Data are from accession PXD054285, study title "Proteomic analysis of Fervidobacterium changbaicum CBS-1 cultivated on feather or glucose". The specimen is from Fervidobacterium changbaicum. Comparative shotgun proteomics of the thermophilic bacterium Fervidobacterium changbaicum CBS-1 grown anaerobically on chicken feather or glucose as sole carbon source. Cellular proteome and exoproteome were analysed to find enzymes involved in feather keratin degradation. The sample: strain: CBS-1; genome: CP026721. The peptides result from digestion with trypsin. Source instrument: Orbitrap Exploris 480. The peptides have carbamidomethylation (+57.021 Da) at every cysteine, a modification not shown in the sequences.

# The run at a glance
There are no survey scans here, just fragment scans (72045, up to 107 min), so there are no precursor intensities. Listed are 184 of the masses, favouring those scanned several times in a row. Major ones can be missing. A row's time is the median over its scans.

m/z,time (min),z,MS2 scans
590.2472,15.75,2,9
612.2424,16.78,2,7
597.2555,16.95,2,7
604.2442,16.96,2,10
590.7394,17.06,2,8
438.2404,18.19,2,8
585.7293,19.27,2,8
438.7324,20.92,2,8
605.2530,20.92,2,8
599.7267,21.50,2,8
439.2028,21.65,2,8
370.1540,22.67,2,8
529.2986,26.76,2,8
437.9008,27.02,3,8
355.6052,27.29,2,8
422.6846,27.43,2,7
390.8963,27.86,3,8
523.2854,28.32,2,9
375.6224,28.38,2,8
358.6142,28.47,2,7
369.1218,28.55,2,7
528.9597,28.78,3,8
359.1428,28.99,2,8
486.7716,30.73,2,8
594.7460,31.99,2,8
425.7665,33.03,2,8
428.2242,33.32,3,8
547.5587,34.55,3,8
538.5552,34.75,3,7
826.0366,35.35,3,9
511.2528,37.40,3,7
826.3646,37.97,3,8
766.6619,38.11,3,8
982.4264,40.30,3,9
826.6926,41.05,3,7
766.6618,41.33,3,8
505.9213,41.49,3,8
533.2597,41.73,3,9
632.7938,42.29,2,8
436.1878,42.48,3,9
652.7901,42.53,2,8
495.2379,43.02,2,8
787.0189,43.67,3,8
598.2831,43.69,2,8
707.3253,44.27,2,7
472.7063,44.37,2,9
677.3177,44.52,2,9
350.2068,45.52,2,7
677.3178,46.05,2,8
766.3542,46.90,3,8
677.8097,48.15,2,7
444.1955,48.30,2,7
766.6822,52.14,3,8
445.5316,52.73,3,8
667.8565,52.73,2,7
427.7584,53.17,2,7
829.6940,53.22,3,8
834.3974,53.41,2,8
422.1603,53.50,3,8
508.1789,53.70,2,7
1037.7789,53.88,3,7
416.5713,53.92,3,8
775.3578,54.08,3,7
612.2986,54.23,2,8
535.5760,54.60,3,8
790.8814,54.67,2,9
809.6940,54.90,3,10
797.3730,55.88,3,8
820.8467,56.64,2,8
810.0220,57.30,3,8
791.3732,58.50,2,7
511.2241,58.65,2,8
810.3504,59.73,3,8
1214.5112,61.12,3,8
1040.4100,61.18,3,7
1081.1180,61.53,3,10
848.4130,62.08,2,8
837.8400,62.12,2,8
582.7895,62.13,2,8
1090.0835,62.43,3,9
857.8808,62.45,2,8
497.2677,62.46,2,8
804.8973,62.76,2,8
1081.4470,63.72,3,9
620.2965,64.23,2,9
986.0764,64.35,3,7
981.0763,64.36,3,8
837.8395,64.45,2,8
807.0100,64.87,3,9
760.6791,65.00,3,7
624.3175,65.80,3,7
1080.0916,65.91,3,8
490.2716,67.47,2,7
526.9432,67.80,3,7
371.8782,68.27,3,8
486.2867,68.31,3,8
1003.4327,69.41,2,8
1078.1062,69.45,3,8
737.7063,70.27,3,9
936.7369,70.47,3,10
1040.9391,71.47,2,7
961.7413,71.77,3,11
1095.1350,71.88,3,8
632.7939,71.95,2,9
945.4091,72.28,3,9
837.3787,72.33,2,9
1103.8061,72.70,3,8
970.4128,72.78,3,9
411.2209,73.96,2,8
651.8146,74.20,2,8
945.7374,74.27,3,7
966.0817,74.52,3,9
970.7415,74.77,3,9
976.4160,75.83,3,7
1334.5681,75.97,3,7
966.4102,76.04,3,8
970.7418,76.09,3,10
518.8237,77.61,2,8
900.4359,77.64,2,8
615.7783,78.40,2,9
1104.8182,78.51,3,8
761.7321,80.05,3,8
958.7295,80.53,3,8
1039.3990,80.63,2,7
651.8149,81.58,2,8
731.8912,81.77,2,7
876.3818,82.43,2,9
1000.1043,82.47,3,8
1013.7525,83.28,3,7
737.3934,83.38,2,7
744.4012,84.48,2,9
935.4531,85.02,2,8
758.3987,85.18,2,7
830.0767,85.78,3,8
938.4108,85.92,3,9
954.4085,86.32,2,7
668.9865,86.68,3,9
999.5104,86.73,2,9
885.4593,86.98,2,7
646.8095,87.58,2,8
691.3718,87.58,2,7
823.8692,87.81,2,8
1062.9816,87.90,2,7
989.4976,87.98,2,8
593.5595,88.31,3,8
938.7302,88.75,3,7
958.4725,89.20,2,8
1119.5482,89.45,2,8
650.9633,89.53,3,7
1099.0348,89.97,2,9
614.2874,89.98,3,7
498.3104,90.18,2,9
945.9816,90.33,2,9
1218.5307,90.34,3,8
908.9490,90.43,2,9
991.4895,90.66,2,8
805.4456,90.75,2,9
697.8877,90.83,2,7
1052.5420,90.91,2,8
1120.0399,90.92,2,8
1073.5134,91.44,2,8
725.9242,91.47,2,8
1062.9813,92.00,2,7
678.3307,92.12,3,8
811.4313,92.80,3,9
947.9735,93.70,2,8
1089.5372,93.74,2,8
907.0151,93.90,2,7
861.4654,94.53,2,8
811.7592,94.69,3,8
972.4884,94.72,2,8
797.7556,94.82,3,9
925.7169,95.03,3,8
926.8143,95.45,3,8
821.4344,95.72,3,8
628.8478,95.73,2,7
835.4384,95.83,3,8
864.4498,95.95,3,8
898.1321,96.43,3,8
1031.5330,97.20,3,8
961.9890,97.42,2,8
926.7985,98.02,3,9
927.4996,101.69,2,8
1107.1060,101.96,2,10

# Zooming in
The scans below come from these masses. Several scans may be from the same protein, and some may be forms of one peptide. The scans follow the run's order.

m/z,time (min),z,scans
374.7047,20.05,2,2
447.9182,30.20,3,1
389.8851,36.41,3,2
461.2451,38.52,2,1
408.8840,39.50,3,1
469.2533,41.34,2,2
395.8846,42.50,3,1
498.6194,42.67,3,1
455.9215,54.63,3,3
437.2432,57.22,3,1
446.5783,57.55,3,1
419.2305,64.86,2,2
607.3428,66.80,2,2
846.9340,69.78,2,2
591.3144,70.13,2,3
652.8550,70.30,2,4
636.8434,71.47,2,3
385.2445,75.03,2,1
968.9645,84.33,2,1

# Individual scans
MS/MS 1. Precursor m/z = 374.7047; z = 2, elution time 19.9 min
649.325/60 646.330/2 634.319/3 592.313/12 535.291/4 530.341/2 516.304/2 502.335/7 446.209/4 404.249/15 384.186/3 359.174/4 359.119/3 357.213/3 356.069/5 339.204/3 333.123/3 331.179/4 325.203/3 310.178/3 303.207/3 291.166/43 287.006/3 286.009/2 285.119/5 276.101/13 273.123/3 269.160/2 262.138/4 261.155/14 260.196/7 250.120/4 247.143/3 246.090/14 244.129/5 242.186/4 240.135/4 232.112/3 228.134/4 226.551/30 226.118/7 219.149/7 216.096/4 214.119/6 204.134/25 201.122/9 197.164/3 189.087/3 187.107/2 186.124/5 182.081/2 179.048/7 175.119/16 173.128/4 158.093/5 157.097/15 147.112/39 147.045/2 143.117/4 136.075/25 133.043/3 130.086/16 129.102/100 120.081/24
Candidate: VGGMISGK - high, 99%
Source protein: Isoaspartyl dipeptidase (CBS1_05680, A0ABX5QS25)
Fragment matches: {"129.102": "a2", "130.086": "y1-NH3", "147.112": "y1", "157.097": "b2", "173.128": "IS-CO internal", "186.124": "a3", "187.107": "y2-NH3", "201.122": "IS internal", "204.134": "y2", "214.119": "b3", "246.090": "GGM internal", "291.166": "y3", "359.174": "GGMI internal", "404.249": "y4", "535.291": "y5", "592.313": "y6"}

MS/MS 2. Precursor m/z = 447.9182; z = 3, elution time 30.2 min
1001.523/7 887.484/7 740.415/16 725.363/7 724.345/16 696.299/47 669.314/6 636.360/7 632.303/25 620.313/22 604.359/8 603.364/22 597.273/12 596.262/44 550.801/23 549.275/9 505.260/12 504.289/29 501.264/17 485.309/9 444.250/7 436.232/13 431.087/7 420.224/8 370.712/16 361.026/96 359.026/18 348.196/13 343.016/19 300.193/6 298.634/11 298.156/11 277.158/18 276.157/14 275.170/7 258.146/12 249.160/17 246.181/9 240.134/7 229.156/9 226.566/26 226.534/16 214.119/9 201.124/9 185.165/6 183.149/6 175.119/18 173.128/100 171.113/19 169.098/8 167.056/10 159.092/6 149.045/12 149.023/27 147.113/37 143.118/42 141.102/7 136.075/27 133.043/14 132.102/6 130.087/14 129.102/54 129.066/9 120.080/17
Candidate: AGIVNFHVGSGKR - high, 99%
Source protein: Isoaspartyl dipeptidase (CBS1_05680, A0ABX5QS25)
Fragment matches: {"120.080": "immonium F", "129.066": "b2", "175.119": "y1", "370.712": "y7(2+)", "444.250": "y8(2+)", "501.264": "y9(2+)", "504.289": "y5", "550.801": "y10(2+)", "740.415": "y7", "887.484": "y8", "1001.523": "y9"}

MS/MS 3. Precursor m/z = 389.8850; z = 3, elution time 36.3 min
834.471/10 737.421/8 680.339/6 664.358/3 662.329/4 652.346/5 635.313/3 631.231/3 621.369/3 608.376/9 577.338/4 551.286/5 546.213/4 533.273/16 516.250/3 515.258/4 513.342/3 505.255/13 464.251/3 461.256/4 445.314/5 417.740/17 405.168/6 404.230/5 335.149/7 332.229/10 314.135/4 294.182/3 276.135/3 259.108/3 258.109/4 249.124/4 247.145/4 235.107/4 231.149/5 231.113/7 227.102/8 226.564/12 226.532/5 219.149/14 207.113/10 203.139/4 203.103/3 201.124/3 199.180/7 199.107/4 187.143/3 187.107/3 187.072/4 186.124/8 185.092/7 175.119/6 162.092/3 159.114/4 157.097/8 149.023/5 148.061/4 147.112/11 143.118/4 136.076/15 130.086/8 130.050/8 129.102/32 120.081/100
Candidate: VFSPEYIGKK - high, 99%
Source protein: Isoaspartyl dipeptidase (CBS1_05680, A0ABX5QS25)
Fragment matches: {"120.081": "immonium F", "129.102": "y1-H2O", "130.086": "y1-NH3", "136.076": "immonium Y", "147.112": "y1", "157.097": "SP-CO internal", "185.092": "SP internal", "186.124": "GK internal", "199.107": "PE-CO internal", "207.113": "FS-CO internal", "219.149": "a2", "227.102": "PE internal", "235.107": "FS internal", "247.145": "b2", "314.135": "SPE internal", "332.229": "y3", "417.740": "y7(2+)", "445.314": "y4", "461.256": "y8(2+)", "608.376": "y5", "737.421": "y6", "834.471": "y7"}

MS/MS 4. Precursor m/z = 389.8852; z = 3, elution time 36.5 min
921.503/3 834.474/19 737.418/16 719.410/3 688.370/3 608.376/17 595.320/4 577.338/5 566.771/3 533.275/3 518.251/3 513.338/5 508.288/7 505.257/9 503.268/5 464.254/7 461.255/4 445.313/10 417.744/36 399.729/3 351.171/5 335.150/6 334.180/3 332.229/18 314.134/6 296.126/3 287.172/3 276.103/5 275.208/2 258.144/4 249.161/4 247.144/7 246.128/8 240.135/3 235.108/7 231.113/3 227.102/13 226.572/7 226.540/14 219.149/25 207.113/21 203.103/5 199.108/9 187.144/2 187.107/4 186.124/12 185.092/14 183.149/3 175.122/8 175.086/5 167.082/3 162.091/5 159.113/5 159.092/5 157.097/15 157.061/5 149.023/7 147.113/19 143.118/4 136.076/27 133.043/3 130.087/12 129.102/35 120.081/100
Same precursor as scan 3 and at about the same time. Recurring here: that scan's y1, y3, y4, y5, y6, y7, y7(2+) and y8(2+).
Candidate: VFSPEYIGKK - high, 99%
Source protein: Isoaspartyl dipeptidase (CBS1_05680, A0ABX5QS25)
Fragment matches: {"120.081": "immonium F", "129.102": "y1-H2O", "130.087": "y1-NH3", "136.076": "immonium Y", "147.113": "y1", "157.097": "SP-CO internal", "167.082": "SP-H2O internal", "185.092": "SP internal", "186.124": "GK internal", "199.108": "PE-CO internal", "207.113": "FS-CO internal", "219.149": "a2", "227.102": "PE internal", "235.108": "FS internal", "247.144": "b2", "275.208": "y2", "296.126": "SPE-H2O internal", "314.134": "SPE internal", "332.229": "y3", "334.180": "b3", "417.744": "y7(2+)", "445.313": "y4", "461.255": "y8(2+)", "608.376": "y5", "688.370": "PEYIGK internal", "719.410": "y6-H2O", "737.418": "y6", "834.474": "y7", "921.503": "y8"}

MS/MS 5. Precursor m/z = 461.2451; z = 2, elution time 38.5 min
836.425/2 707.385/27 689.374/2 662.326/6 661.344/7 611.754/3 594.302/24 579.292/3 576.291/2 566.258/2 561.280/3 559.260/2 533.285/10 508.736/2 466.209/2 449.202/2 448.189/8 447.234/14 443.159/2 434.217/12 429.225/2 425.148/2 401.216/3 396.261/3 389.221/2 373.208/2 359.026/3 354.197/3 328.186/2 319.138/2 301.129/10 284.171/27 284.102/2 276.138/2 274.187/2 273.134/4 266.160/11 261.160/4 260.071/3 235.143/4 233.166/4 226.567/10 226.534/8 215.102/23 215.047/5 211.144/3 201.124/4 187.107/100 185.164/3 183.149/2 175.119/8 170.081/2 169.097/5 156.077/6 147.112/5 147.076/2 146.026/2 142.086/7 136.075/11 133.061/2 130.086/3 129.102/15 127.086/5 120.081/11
Candidate: DVIFYHK - high, 99%
Source protein: Isoaspartyl dipeptidase (CBS1_05680, A0ABX5QS25)
Fragment matches: {"120.081": "immonium F", "129.102": "y1-H2O", "130.086": "y1-NH3", "136.075": "immonium Y", "147.112": "y1", "187.107": "a2", "215.102": "b2", "233.166": "IF-CO internal", "261.160": "IF internal", "266.160": "y2-H2O", "273.134": "YH-CO internal", "284.171": "y2", "301.129": "YH internal", "328.186": "b3", "354.197": "y5(2+)", "429.225": "y3-H2O", "447.234": "y3", "561.280": "IFYH internal", "576.291": "y4-H2O", "594.302": "y4", "707.385": "y5"}

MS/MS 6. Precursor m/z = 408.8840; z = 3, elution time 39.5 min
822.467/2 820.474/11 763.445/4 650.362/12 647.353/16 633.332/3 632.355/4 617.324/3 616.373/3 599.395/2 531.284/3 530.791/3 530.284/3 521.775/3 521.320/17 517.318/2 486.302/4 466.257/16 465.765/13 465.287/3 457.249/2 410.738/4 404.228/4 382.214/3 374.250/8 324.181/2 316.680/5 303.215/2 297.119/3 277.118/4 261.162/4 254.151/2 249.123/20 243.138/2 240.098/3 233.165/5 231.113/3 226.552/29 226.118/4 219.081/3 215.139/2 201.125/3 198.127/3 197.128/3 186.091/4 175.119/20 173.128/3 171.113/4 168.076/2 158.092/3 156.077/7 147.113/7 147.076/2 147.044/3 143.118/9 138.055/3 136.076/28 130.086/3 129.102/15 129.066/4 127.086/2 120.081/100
Candidate: FEQGLEFAKR - high, 99%
Source protein: Isoaspartyl dipeptidase (CBS1_05680, A0ABX5QS25)
Fragment matches: {"120.081": "immonium F", "143.118": "GL-CO internal", "158.092": "y1-NH3", "171.113": "GL internal", "175.119": "y1", "249.123": "a2", "261.162": "y4(2+)", "277.118": "b2", "303.215": "y2", "316.680": "y5-H2O(2+)", "374.250": "y3", "410.738": "y7(2+)", "465.765": "y8-H2O(2+)", "466.257": "y8-NH3(2+)", "521.320": "y4", "530.284": "y9-H2O(2+)", "632.355": "y5-H2O", "633.332": "y5-NH3", "650.362": "y5", "763.445": "y6", "820.474": "y7"}

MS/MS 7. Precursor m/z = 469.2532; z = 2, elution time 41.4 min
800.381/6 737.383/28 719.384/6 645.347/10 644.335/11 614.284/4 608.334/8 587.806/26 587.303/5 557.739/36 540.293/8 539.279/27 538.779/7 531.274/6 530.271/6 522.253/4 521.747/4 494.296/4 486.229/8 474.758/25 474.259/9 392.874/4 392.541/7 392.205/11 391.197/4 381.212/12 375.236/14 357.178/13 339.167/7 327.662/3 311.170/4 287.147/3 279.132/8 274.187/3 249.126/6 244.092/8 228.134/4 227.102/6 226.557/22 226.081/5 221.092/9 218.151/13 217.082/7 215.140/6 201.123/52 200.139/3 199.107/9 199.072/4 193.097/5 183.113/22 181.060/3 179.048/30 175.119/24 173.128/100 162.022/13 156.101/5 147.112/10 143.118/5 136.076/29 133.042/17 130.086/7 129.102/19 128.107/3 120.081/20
Candidate: SLENLYAK - high, 99%
Source protein: Isoaspartyl dipeptidase (CBS1_05680, A0ABX5QS25)
Fragment matches: {"129.102": "y1-H2O", "130.086": "y1-NH3", "136.076": "immonium Y", "147.112": "y1", "173.128": "a2", "183.113": "b2-H2O", "200.139": "y2-H2O", "201.123": "b2", "218.151": "y2", "339.167": "LEN-H2O internal", "357.178": "LEN internal", "381.212": "y3", "391.197": "NLY internal", "494.296": "y4", "539.279": "b5-H2O", "608.334": "y5", "737.383": "y6"}

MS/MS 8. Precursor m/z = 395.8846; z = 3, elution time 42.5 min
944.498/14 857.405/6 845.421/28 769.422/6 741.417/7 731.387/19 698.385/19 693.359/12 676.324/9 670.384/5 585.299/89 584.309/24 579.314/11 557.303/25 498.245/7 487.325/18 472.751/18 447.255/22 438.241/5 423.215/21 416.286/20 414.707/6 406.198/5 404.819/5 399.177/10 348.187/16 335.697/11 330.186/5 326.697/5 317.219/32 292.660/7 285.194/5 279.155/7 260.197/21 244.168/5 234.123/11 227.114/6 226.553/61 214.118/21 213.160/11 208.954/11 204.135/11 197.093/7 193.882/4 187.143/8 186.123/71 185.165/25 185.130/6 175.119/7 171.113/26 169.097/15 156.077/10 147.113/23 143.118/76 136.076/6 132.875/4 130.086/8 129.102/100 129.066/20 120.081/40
Compared with scan 2, the neutral mass is about 156.10 Da lighter. The peaks in common include that scan's b2. Moved by the same mass, divided by the ion's charge: that scan's y5 to 348.187 (y4 here), y7 to 584.309 (y6 here), y7(2+) to 292.660 (y6(2+) here), y8 to 731.387 (y7 here), y9 to 845.421 (y8 here).
Candidate: AGIVNFHVGSGK - high, 99%
Source protein: Isoaspartyl dipeptidase (CBS1_05680, A0ABX5QS25)
Fragment matches: {"120.081": "immonium F", "129.066": "b2", "129.102": "y1-H2O", "130.086": "y1-NH3", "147.113": "y1", "186.123": "y2-H2O", "204.135": "y2", "292.660": "y6(2+)", "348.187": "y4", "399.177": "NFH internal", "414.707": "y8-NH3(2+)", "423.215": "y8(2+)", "438.241": "b5-NH3", "447.255": "y5", "472.751": "y9(2+)", "498.245": "VNFH internal", "584.309": "y6", "585.299": "b6-NH3", "731.387": "y7", "845.421": "y8", "944.498": "y9"}

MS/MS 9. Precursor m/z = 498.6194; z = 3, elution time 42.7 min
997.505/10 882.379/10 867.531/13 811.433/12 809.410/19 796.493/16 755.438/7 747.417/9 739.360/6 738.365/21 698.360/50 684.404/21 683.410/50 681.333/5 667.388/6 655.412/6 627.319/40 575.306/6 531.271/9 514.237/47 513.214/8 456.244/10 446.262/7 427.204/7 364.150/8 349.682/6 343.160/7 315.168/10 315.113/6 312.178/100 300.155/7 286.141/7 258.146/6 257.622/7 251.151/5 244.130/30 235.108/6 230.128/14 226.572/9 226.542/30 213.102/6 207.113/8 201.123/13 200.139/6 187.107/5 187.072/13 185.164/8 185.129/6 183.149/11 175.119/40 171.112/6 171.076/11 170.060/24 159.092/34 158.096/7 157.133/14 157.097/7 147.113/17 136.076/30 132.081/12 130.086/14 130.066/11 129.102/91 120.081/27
Candidate: KVIGVGEIAISDHR - high, 99%
Source protein: Isoaspartyl dipeptidase (CBS1_05680, A0ABX5QS25)
Fragment matches: {"175.119": "y1", "257.622": "y4(2+)", "286.141": "VGE internal", "300.155": "GEI internal", "312.178": "y2", "343.160": "GVGE internal", "349.682": "y6(2+)", "427.204": "y3", "514.237": "y4", "627.319": "y5", "655.412": "a7", "681.333": "y6-NH3", "683.410": "b7", "698.360": "y6", "796.493": "b8", "867.531": "b9", "997.505": "y9"}

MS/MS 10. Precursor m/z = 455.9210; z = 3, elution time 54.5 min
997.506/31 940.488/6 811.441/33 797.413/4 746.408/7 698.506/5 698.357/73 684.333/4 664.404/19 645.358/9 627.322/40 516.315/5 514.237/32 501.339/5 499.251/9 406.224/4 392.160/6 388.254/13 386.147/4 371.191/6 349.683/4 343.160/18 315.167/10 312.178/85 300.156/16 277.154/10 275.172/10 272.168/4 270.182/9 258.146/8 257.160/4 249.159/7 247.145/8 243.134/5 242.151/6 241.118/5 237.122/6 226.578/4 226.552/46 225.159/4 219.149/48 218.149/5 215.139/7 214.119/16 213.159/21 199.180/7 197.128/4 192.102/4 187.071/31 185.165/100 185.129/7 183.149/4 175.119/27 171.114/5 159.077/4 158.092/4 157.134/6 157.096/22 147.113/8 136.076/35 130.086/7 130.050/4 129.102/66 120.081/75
Compared with scan 9, the neutral mass is about 128.10 Da lighter. The peaks in common include scan 9's y1, y2, y4, y5, y6, y6(2+) and y9.
Candidate: VIGVGEIAISDHR - high, 99%
Source protein: Isoaspartyl dipeptidase (CBS1_05680, A0ABX5QS25)
Fragment matches: {"129.102": "GV-CO internal", "157.096": "GV internal", "157.134": "IA-CO internal", "158.092": "y1-NH3", "159.077": "GE-CO internal", "171.114": "IG internal", "175.119": "y1", "185.129": "IA internal", "185.165": "a2", "187.071": "GE internal", "213.159": "b2", "214.119": "GVG internal", "215.139": "EI-CO internal", "243.134": "EI internal", "270.182": "b3", "300.156": "GEI internal", "312.178": "y2", "343.160": "GVGE internal", "349.683": "y6(2+)", "371.191": "GEIA internal", "406.224": "y7(2+)", "499.251": "y9(2+)", "514.237": "y4", "627.322": "y5", "698.357": "y6", "811.441": "y7", "940.488": "y8", "997.506": "y9"}

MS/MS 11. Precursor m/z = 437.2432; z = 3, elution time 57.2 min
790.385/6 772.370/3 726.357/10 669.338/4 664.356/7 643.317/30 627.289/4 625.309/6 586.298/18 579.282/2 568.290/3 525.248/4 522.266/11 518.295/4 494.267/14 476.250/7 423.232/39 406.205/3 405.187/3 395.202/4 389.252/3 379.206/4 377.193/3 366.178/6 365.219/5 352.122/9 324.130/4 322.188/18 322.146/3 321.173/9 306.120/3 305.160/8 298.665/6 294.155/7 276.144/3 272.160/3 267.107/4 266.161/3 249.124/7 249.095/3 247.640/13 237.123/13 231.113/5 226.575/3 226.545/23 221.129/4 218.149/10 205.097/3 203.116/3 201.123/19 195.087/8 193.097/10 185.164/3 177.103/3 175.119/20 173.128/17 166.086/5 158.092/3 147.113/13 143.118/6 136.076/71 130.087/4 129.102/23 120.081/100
Candidate: KLFEQGLEFAK - fairly high, 95%
Source protein: Isoaspartyl dipeptidase (CBS1_05680, A0ABX5QS25)
Fragment matches: {"120.081": "immonium F", "129.102": "y1-H2O", "130.087": "y1-NH3", "147.113": "y1", "201.123": "y2-NH3", "218.149": "y2", "365.219": "y3", "389.252": "b3", "476.250": "y4-H2O", "494.267": "y4", "518.295": "b4", "664.356": "y6"}

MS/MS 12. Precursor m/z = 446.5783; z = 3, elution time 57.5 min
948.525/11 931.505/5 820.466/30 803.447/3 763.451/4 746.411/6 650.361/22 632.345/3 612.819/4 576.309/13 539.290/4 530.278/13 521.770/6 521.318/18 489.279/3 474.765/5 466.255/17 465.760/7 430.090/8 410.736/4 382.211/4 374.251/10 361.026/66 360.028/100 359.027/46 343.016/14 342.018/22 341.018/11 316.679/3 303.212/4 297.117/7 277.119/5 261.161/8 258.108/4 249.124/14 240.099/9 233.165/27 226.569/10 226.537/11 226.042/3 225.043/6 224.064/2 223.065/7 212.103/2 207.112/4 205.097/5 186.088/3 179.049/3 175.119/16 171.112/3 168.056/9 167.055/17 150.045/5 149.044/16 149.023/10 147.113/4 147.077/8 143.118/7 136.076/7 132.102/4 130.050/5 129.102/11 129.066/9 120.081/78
Relative to scan 6, this peptide measures about 113.08 Da heavier. The peaks in common include scan 6's y1, y2, y3, y4, y5, y6, y7 and y7(2+).
Candidate: LFEQGLEFAKR - high, 99%
Source protein: Isoaspartyl dipeptidase (CBS1_05680, A0ABX5QS25)
Fragment matches: {"120.081": "immonium F", "175.119": "y1", "233.165": "a2", "261.161": "b2", "303.212": "y2", "316.679": "y5-H2O(2+)", "374.251": "y3", "410.736": "y7(2+)", "465.760": "y8-H2O(2+)", "466.255": "y8-NH3(2+)", "474.765": "y8(2+)", "521.318": "y4", "530.278": "y9-H2O(2+)", "539.290": "y9(2+)", "612.819": "y10(2+)", "632.345": "y5-H2O", "650.361": "y5", "746.411": "y6-NH3", "763.451": "y6", "803.447": "y7-NH3", "820.466": "y7", "931.505": "y8-NH3", "948.525": "y8"}

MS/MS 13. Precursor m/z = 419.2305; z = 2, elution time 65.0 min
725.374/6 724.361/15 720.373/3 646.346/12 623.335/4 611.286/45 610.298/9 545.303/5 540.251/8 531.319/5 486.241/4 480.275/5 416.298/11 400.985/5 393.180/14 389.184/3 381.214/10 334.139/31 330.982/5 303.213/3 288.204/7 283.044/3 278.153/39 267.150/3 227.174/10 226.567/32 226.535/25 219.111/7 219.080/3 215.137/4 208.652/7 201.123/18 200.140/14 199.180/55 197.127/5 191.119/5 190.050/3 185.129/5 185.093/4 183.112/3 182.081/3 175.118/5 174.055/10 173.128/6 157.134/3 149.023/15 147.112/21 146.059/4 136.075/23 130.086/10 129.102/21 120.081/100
Candidate: LLAFDMK - high, 99%
Fragment matches: {"120.081": "immonium F", "129.102": "y1-H2O", "130.086": "y1-NH3", "147.112": "y1", "157.134": "LA-CO internal", "185.129": "LA internal", "191.119": "AF-CO internal", "199.180": "a2", "219.111": "AF internal", "227.174": "b2", "278.153": "y2", "334.139": "AFD internal", "393.180": "y3", "540.251": "y4", "611.286": "y5", "724.361": "y6"}

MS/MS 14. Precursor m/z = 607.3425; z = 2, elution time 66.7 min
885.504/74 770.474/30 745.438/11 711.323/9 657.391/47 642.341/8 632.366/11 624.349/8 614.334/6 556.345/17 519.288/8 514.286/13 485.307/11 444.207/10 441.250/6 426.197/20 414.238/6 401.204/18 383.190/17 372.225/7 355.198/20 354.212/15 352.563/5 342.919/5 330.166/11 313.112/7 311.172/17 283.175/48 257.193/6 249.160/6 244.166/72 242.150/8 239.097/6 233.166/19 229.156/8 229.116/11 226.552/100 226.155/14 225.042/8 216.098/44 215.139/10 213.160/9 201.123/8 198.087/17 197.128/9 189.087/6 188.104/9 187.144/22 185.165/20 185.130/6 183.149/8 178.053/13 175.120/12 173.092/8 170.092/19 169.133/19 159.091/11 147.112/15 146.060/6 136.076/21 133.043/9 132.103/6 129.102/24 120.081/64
Candidate: GGTIDLTALQPK - high, 99%
Source protein: Isoaspartyl dipeptidase (CBS1_05680, A0ABX5QS25)
Fragment matches: {"129.102": "y1-H2O", "147.112": "y1", "188.104": "a3", "198.087": "b3-H2O", "216.098": "b3", "226.155": "y2-H2O", "244.166": "y2", "311.172": "b4-H2O", "330.166": "TID internal", "354.212": "y3-H2O", "355.198": "y3-NH3", "372.225": "y3", "401.204": "DLTA internal", "426.197": "b5-H2O", "444.207": "b5", "485.307": "y4", "556.345": "y5", "657.391": "y6", "770.474": "y7", "885.504": "y8"}

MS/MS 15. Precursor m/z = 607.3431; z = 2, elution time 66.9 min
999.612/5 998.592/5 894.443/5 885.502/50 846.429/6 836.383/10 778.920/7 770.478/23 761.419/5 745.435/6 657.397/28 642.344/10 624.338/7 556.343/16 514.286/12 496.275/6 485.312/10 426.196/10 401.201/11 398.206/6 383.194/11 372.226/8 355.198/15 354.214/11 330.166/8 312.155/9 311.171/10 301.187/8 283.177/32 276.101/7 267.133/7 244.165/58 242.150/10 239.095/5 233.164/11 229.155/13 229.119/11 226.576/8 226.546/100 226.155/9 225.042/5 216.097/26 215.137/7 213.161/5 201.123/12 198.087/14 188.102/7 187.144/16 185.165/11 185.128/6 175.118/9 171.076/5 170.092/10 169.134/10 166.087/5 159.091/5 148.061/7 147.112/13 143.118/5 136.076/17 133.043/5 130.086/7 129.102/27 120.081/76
The same precursor as scan 14 and at about the same time. Shared peaks include scan 14's y1, y2, y3, y4, y5, y6, y7 and y8.
Candidate: GGTIDLTALQPK - high, 99%
Source protein: Isoaspartyl dipeptidase (CBS1_05680, A0ABX5QS25)
Fragment matches: {"129.102": "y1-H2O", "130.086": "y1-NH3", "147.112": "y1", "188.102": "a3", "198.087": "b3-H2O", "216.097": "b3", "226.155": "y2-H2O", "244.165": "y2", "311.171": "b4-H2O", "312.155": "TID-H2O internal", "330.166": "TID internal", "354.214": "y3-H2O", "355.198": "y3-NH3", "372.226": "y3", "401.201": "DLTA internal", "426.196": "b5-H2O", "485.312": "y4", "556.343": "y5", "657.397": "y6", "770.478": "y7", "885.502": "y8", "998.592": "y9"}

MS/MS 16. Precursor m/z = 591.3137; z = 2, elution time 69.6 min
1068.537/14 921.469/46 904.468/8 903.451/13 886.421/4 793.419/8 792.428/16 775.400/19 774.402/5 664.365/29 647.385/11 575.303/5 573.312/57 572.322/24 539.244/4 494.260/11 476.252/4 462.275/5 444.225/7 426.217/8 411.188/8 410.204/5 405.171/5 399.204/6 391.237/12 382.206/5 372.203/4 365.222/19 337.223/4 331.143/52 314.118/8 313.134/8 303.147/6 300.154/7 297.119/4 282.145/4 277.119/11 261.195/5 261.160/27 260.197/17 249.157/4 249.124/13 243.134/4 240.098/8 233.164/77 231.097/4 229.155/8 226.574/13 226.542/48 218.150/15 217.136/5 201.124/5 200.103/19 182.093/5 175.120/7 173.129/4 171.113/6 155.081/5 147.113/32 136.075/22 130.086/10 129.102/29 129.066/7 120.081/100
Relative to scan 11, the neutral mass is about 128.09 Da lighter. Recurring here: scan 11's y1, y2, y3, y4 and y6. Moved by the same mass: that scan's b3 to 261.160 (b2 here).
Candidate: LFEQGLEFAK - high, 99%
Source protein: Isoaspartyl dipeptidase (CBS1_05680, A0ABX5QS25)
Fragment matches: {"120.081": "immonium F", "129.102": "y1-H2O", "130.086": "y1-NH3", "147.113": "y1", "171.113": "GL internal", "201.124": "y2-NH3", "218.150": "y2", "233.164": "a2", "243.134": "LE internal", "249.124": "FE-CO internal", "261.160": "b2", "277.119": "FE internal", "282.145": "GLE-H2O internal", "300.154": "GLE internal", "365.222": "y3", "476.252": "y4-H2O", "494.260": "y4", "664.365": "y6", "775.400": "y7-NH3", "792.428": "y7", "903.451": "y8-H2O", "921.469": "y8", "1068.537": "y9"}

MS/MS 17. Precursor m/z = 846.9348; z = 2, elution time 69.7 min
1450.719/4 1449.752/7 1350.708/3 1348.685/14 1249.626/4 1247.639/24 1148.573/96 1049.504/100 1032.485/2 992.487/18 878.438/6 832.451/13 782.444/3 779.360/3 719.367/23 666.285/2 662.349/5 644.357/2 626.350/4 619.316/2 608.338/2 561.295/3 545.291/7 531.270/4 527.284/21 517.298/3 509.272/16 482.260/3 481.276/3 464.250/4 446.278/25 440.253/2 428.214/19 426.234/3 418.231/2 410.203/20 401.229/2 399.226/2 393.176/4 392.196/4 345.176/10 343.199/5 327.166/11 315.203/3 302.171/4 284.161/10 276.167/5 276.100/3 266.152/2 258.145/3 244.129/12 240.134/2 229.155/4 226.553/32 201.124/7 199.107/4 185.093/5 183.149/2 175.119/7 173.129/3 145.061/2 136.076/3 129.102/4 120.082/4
Candidate: SGVTTVVGCLGTDGITR - high, 99%
Source protein: Isoaspartyl dipeptidase (CBS1_05680, A0ABX5QS25)
Fragment matches: {"145.061": "b2", "173.129": "VT-CO internal", "175.119": "y1", "201.124": "VT internal", "240.134": "GVT-H2O internal", "244.129": "b3", "258.145": "GVT internal", "276.167": "y2", "284.161": "VTT-H2O internal", "302.171": "VTT internal", "327.166": "b4-H2O", "345.176": "b4", "428.214": "b5-H2O", "446.278": "y4", "517.298": "a6", "527.284": "b6-H2O", "545.291": "b6", "561.295": "y5", "626.350": "b7-H2O", "644.357": "b7", "662.349": "y6", "719.367": "y7", "832.451": "y8", "992.487": "y9", "1032.485": "y10-NH3", "1049.504": "y10", "1148.573": "y11", "1247.639": "y12", "1348.685": "y13", "1449.752": "y14"}

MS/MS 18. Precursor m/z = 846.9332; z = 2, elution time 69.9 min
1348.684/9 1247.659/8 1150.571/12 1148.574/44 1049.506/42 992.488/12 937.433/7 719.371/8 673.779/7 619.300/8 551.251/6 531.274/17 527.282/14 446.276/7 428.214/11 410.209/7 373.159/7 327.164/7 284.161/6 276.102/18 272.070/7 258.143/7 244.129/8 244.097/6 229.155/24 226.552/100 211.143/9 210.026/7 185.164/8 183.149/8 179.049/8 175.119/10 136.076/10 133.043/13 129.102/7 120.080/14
Same precursor as scan 17 and at about the same time. Shared peaks include scan 17's y1, y4, y7, y9, y10, y11, y12 and y13.
Candidate: SGVTTVVGCLGTDGITR - high, 99%
Source protein: Isoaspartyl dipeptidase (CBS1_05680, A0ABX5QS25)
Fragment matches: {"133.043": "immonium C(cam)", "175.119": "y1", "244.129": "b3", "258.143": "GVT internal", "327.164": "b4-H2O", "428.214": "b5-H2O", "446.276": "y4", "527.282": "b6-H2O", "719.371": "y7", "992.488": "y9", "1049.506": "y10", "1148.574": "y11", "1247.659": "y12", "1348.684": "y13"}

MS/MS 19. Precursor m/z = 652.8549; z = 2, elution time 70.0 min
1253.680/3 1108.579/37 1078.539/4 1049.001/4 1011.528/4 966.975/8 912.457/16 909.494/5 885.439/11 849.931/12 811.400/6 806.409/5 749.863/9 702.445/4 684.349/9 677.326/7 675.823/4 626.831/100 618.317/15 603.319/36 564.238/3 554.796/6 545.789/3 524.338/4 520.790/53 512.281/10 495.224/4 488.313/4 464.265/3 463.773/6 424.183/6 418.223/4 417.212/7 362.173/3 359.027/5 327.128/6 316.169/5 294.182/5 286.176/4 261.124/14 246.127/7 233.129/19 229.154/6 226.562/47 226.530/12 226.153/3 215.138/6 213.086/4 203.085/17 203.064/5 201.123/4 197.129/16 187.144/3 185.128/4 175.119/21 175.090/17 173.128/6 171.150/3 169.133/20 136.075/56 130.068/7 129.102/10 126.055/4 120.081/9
Candidate: VPPVTFTGSIMR - high, 99%
Source protein: Isoaspartyl dipeptidase (CBS1_05680, A0ABX5QS25)
Fragment matches: {"120.081": "immonium F", "169.133": "a2", "175.119": "y1", "197.129": "b2", "294.182": "b3", "545.789": "y10-H2O(2+)", "554.796": "y10(2+)", "603.319": "y11(2+)", "912.457": "y8", "1011.528": "y9", "1108.579": "y10"}

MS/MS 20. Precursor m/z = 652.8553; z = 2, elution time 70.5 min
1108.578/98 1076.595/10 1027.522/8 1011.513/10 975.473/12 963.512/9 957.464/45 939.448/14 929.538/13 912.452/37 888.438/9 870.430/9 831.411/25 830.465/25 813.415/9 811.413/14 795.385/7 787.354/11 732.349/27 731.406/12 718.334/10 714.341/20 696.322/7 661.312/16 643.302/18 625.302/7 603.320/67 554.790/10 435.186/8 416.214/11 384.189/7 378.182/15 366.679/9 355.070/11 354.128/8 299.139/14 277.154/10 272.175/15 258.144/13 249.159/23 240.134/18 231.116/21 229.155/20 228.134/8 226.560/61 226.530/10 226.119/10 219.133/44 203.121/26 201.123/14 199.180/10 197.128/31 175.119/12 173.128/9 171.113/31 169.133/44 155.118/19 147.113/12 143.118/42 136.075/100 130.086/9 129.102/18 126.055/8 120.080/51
Same precursor as scan 19 and at about the same time. Shared peaks include scan 19's b2, y1, y8, y9, y10, y10(2+) and y11(2+).
Candidate: VPPVTFTGSIMR - high, 99%
Source protein: Isoaspartyl dipeptidase (CBS1_05680, A0ABX5QS25)
Fragment matches: {"120.080": "immonium F", "169.133": "a2", "175.119": "y1", "197.128": "b2", "240.134": "GSI-H2O internal", "258.144": "GSI internal", "554.790": "y10(2+)", "603.320": "y11(2+)", "811.413": "y7", "912.452": "y8", "1011.513": "y9", "1108.578": "y10"}

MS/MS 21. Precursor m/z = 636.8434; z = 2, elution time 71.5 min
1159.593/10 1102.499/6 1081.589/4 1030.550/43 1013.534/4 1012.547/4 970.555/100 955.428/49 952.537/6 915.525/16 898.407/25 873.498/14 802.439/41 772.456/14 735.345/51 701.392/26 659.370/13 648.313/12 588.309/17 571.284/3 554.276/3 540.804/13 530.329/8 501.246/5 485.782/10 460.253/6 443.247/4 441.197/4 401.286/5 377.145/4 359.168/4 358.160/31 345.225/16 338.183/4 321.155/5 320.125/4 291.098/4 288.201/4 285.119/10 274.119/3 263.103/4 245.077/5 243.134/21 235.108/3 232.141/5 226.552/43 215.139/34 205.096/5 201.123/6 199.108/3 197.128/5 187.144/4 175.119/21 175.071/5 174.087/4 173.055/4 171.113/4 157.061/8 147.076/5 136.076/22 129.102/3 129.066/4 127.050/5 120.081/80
Candidate: SSQPTLEEILR - high, 99%
Source protein: Isoaspartyl dipeptidase (CBS1_05680, A0ABX5QS25)
Fragment matches: {"147.076": "a2", "157.061": "b2-H2O", "175.071": "b2", "175.119": "y1", "285.119": "b3-H2O", "288.201": "y2", "401.286": "y3", "485.782": "y8(2+)", "530.329": "y4", "540.804": "y9-H2O(2+)", "659.370": "y5", "772.456": "y6", "873.498": "y7", "952.537": "y8-H2O", "970.555": "y8", "1081.589": "y9-NH3"}
Further peaks fit a co-eluting peptide: GDFGYSFYYR [z=2] - b2 173.055, b3 320.125, y2 338.183, b4 377.145, y3 501.246, y4 648.313, y5 735.345, y6 898.407, y7 955.428, y8 1102.499

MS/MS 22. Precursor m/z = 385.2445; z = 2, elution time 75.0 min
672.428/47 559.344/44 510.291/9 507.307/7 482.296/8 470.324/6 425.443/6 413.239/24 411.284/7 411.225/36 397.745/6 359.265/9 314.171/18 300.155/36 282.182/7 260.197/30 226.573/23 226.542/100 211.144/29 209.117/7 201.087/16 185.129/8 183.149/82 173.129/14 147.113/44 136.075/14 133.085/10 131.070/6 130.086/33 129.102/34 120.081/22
Candidate: PLAEVLK - high, 99%
Source protein: Isoaspartyl dipeptidase (CBS1_05680, A0ABX5QS25)
Fragment matches: {"129.102": "y1-H2O", "130.086": "y1-NH3", "147.113": "y1", "183.149": "a2", "185.129": "LA internal", "201.087": "AE internal", "211.144": "b2", "260.197": "y2", "282.182": "b3", "300.155": "AEV internal", "314.171": "LAE internal", "359.265": "y3", "411.225": "b4", "413.239": "LAEV internal", "482.296": "a5", "510.291": "b5", "559.344": "y5", "672.428": "y6"}

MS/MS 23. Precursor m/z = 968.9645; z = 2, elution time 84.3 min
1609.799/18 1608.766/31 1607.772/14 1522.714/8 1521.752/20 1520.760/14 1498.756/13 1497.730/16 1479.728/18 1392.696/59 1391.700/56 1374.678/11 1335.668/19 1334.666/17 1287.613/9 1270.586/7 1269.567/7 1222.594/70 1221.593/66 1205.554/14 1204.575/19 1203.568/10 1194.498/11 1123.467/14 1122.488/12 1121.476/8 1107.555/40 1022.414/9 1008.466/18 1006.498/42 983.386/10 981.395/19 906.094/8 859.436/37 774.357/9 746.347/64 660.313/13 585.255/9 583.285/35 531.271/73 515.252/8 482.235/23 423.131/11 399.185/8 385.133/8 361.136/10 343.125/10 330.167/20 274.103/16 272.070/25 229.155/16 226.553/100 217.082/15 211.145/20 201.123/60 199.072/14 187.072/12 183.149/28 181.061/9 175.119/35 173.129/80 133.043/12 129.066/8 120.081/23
Candidate: SLESEGLNTFIYTGSYR - high, 99%
Source protein: Isoaspartyl dipeptidase (CBS1_05680, A0ABX5QS25)
Fragment matches: {"120.081": "immonium F", "173.129": "a2", "175.119": "y1", "187.072": "EG internal", "199.072": "ES-H2O internal", "201.123": "b2", "217.082": "ES internal", "274.103": "SEG internal", "330.167": "b3", "399.185": "b4-H2O", "482.235": "y4", "583.285": "y5", "585.255": "b6-H2O", "746.347": "y6", "859.436": "y7", "1006.498": "y8", "1107.555": "y9", "1203.568": "y10-H2O", "1204.575": "y10-NH3", "1221.593": "y10", "1222.594": "y10+i", "1334.666": "y11", "1335.668": "y11+i", "1374.678": "y12-NH3", "1391.700": "y12", "1392.696": "y12+i", "1520.760": "y13", "1521.752": "y13+i", "1607.772": "y14"}

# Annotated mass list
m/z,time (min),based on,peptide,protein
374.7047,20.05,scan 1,VGGMISGK,Isoaspartyl dipeptidase (A0ABX5QS25)
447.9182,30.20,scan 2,AGIVNFHVGSGKR,Isoaspartyl dipeptidase (A0ABX5QS25)
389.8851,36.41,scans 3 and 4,VFSPEYIGKK,Isoaspartyl dipeptidase (A0ABX5QS25)
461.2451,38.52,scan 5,DVIFYHK,Isoaspartyl dipeptidase (A0ABX5QS25)
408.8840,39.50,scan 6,FEQGLEFAKR,Isoaspartyl dipeptidase (A0ABX5QS25)
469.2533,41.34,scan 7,SLENLYAK,Isoaspartyl dipeptidase (A0ABX5QS25)
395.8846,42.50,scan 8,AGIVNFHVGSGK,Isoaspartyl dipeptidase (A0ABX5QS25)
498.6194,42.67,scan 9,KVIGVGEIAISDHR,Isoaspartyl dipeptidase (A0ABX5QS25)
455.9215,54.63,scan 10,VIGVGEIAISDHR,Isoaspartyl dipeptidase (A0ABX5QS25)
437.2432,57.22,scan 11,KLFEQGLEFAK,Isoaspartyl dipeptidase (A0ABX5QS25)
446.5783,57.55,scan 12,LFEQGLEFAKR,Isoaspartyl dipeptidase (A0ABX5QS25)
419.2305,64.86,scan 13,LLAFDMK,-
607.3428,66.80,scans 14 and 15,GGTIDLTALQPK,Isoaspartyl dipeptidase (A0ABX5QS25)
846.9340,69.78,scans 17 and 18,SGVTTVVGCLGTDGITR,Isoaspartyl dipeptidase (A0ABX5QS25)
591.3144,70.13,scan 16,LFEQGLEFAK,Isoaspartyl dipeptidase (A0ABX5QS25)
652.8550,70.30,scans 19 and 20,VPPVTFTGSIMR,Isoaspartyl dipeptidase (A0ABX5QS25)
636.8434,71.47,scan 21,SSQPTLEEILR,Isoaspartyl dipeptidase (A0ABX5QS25)
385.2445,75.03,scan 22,PLAEVLK,Isoaspartyl dipeptidase (A0ABX5QS25)
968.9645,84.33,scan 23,SLESEGLNTFIYTGSYR,Isoaspartyl dipeptidase (A0ABX5QS25)

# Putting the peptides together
- Scans 1, 2, 3, 4, 5, 6, 7, 8, 9, 10, 11, 12, 14, 15, 16, 17, 18, 19, 20, 21, 22 and 23: 18 peptides of Isoaspartyl dipeptidase (CBS1_05680, A0ABX5QS25). These scans cover residues 10-26, 88-112, 115-143, 150-174, 181-201, 230-253 and 323-329 of its 387 residues.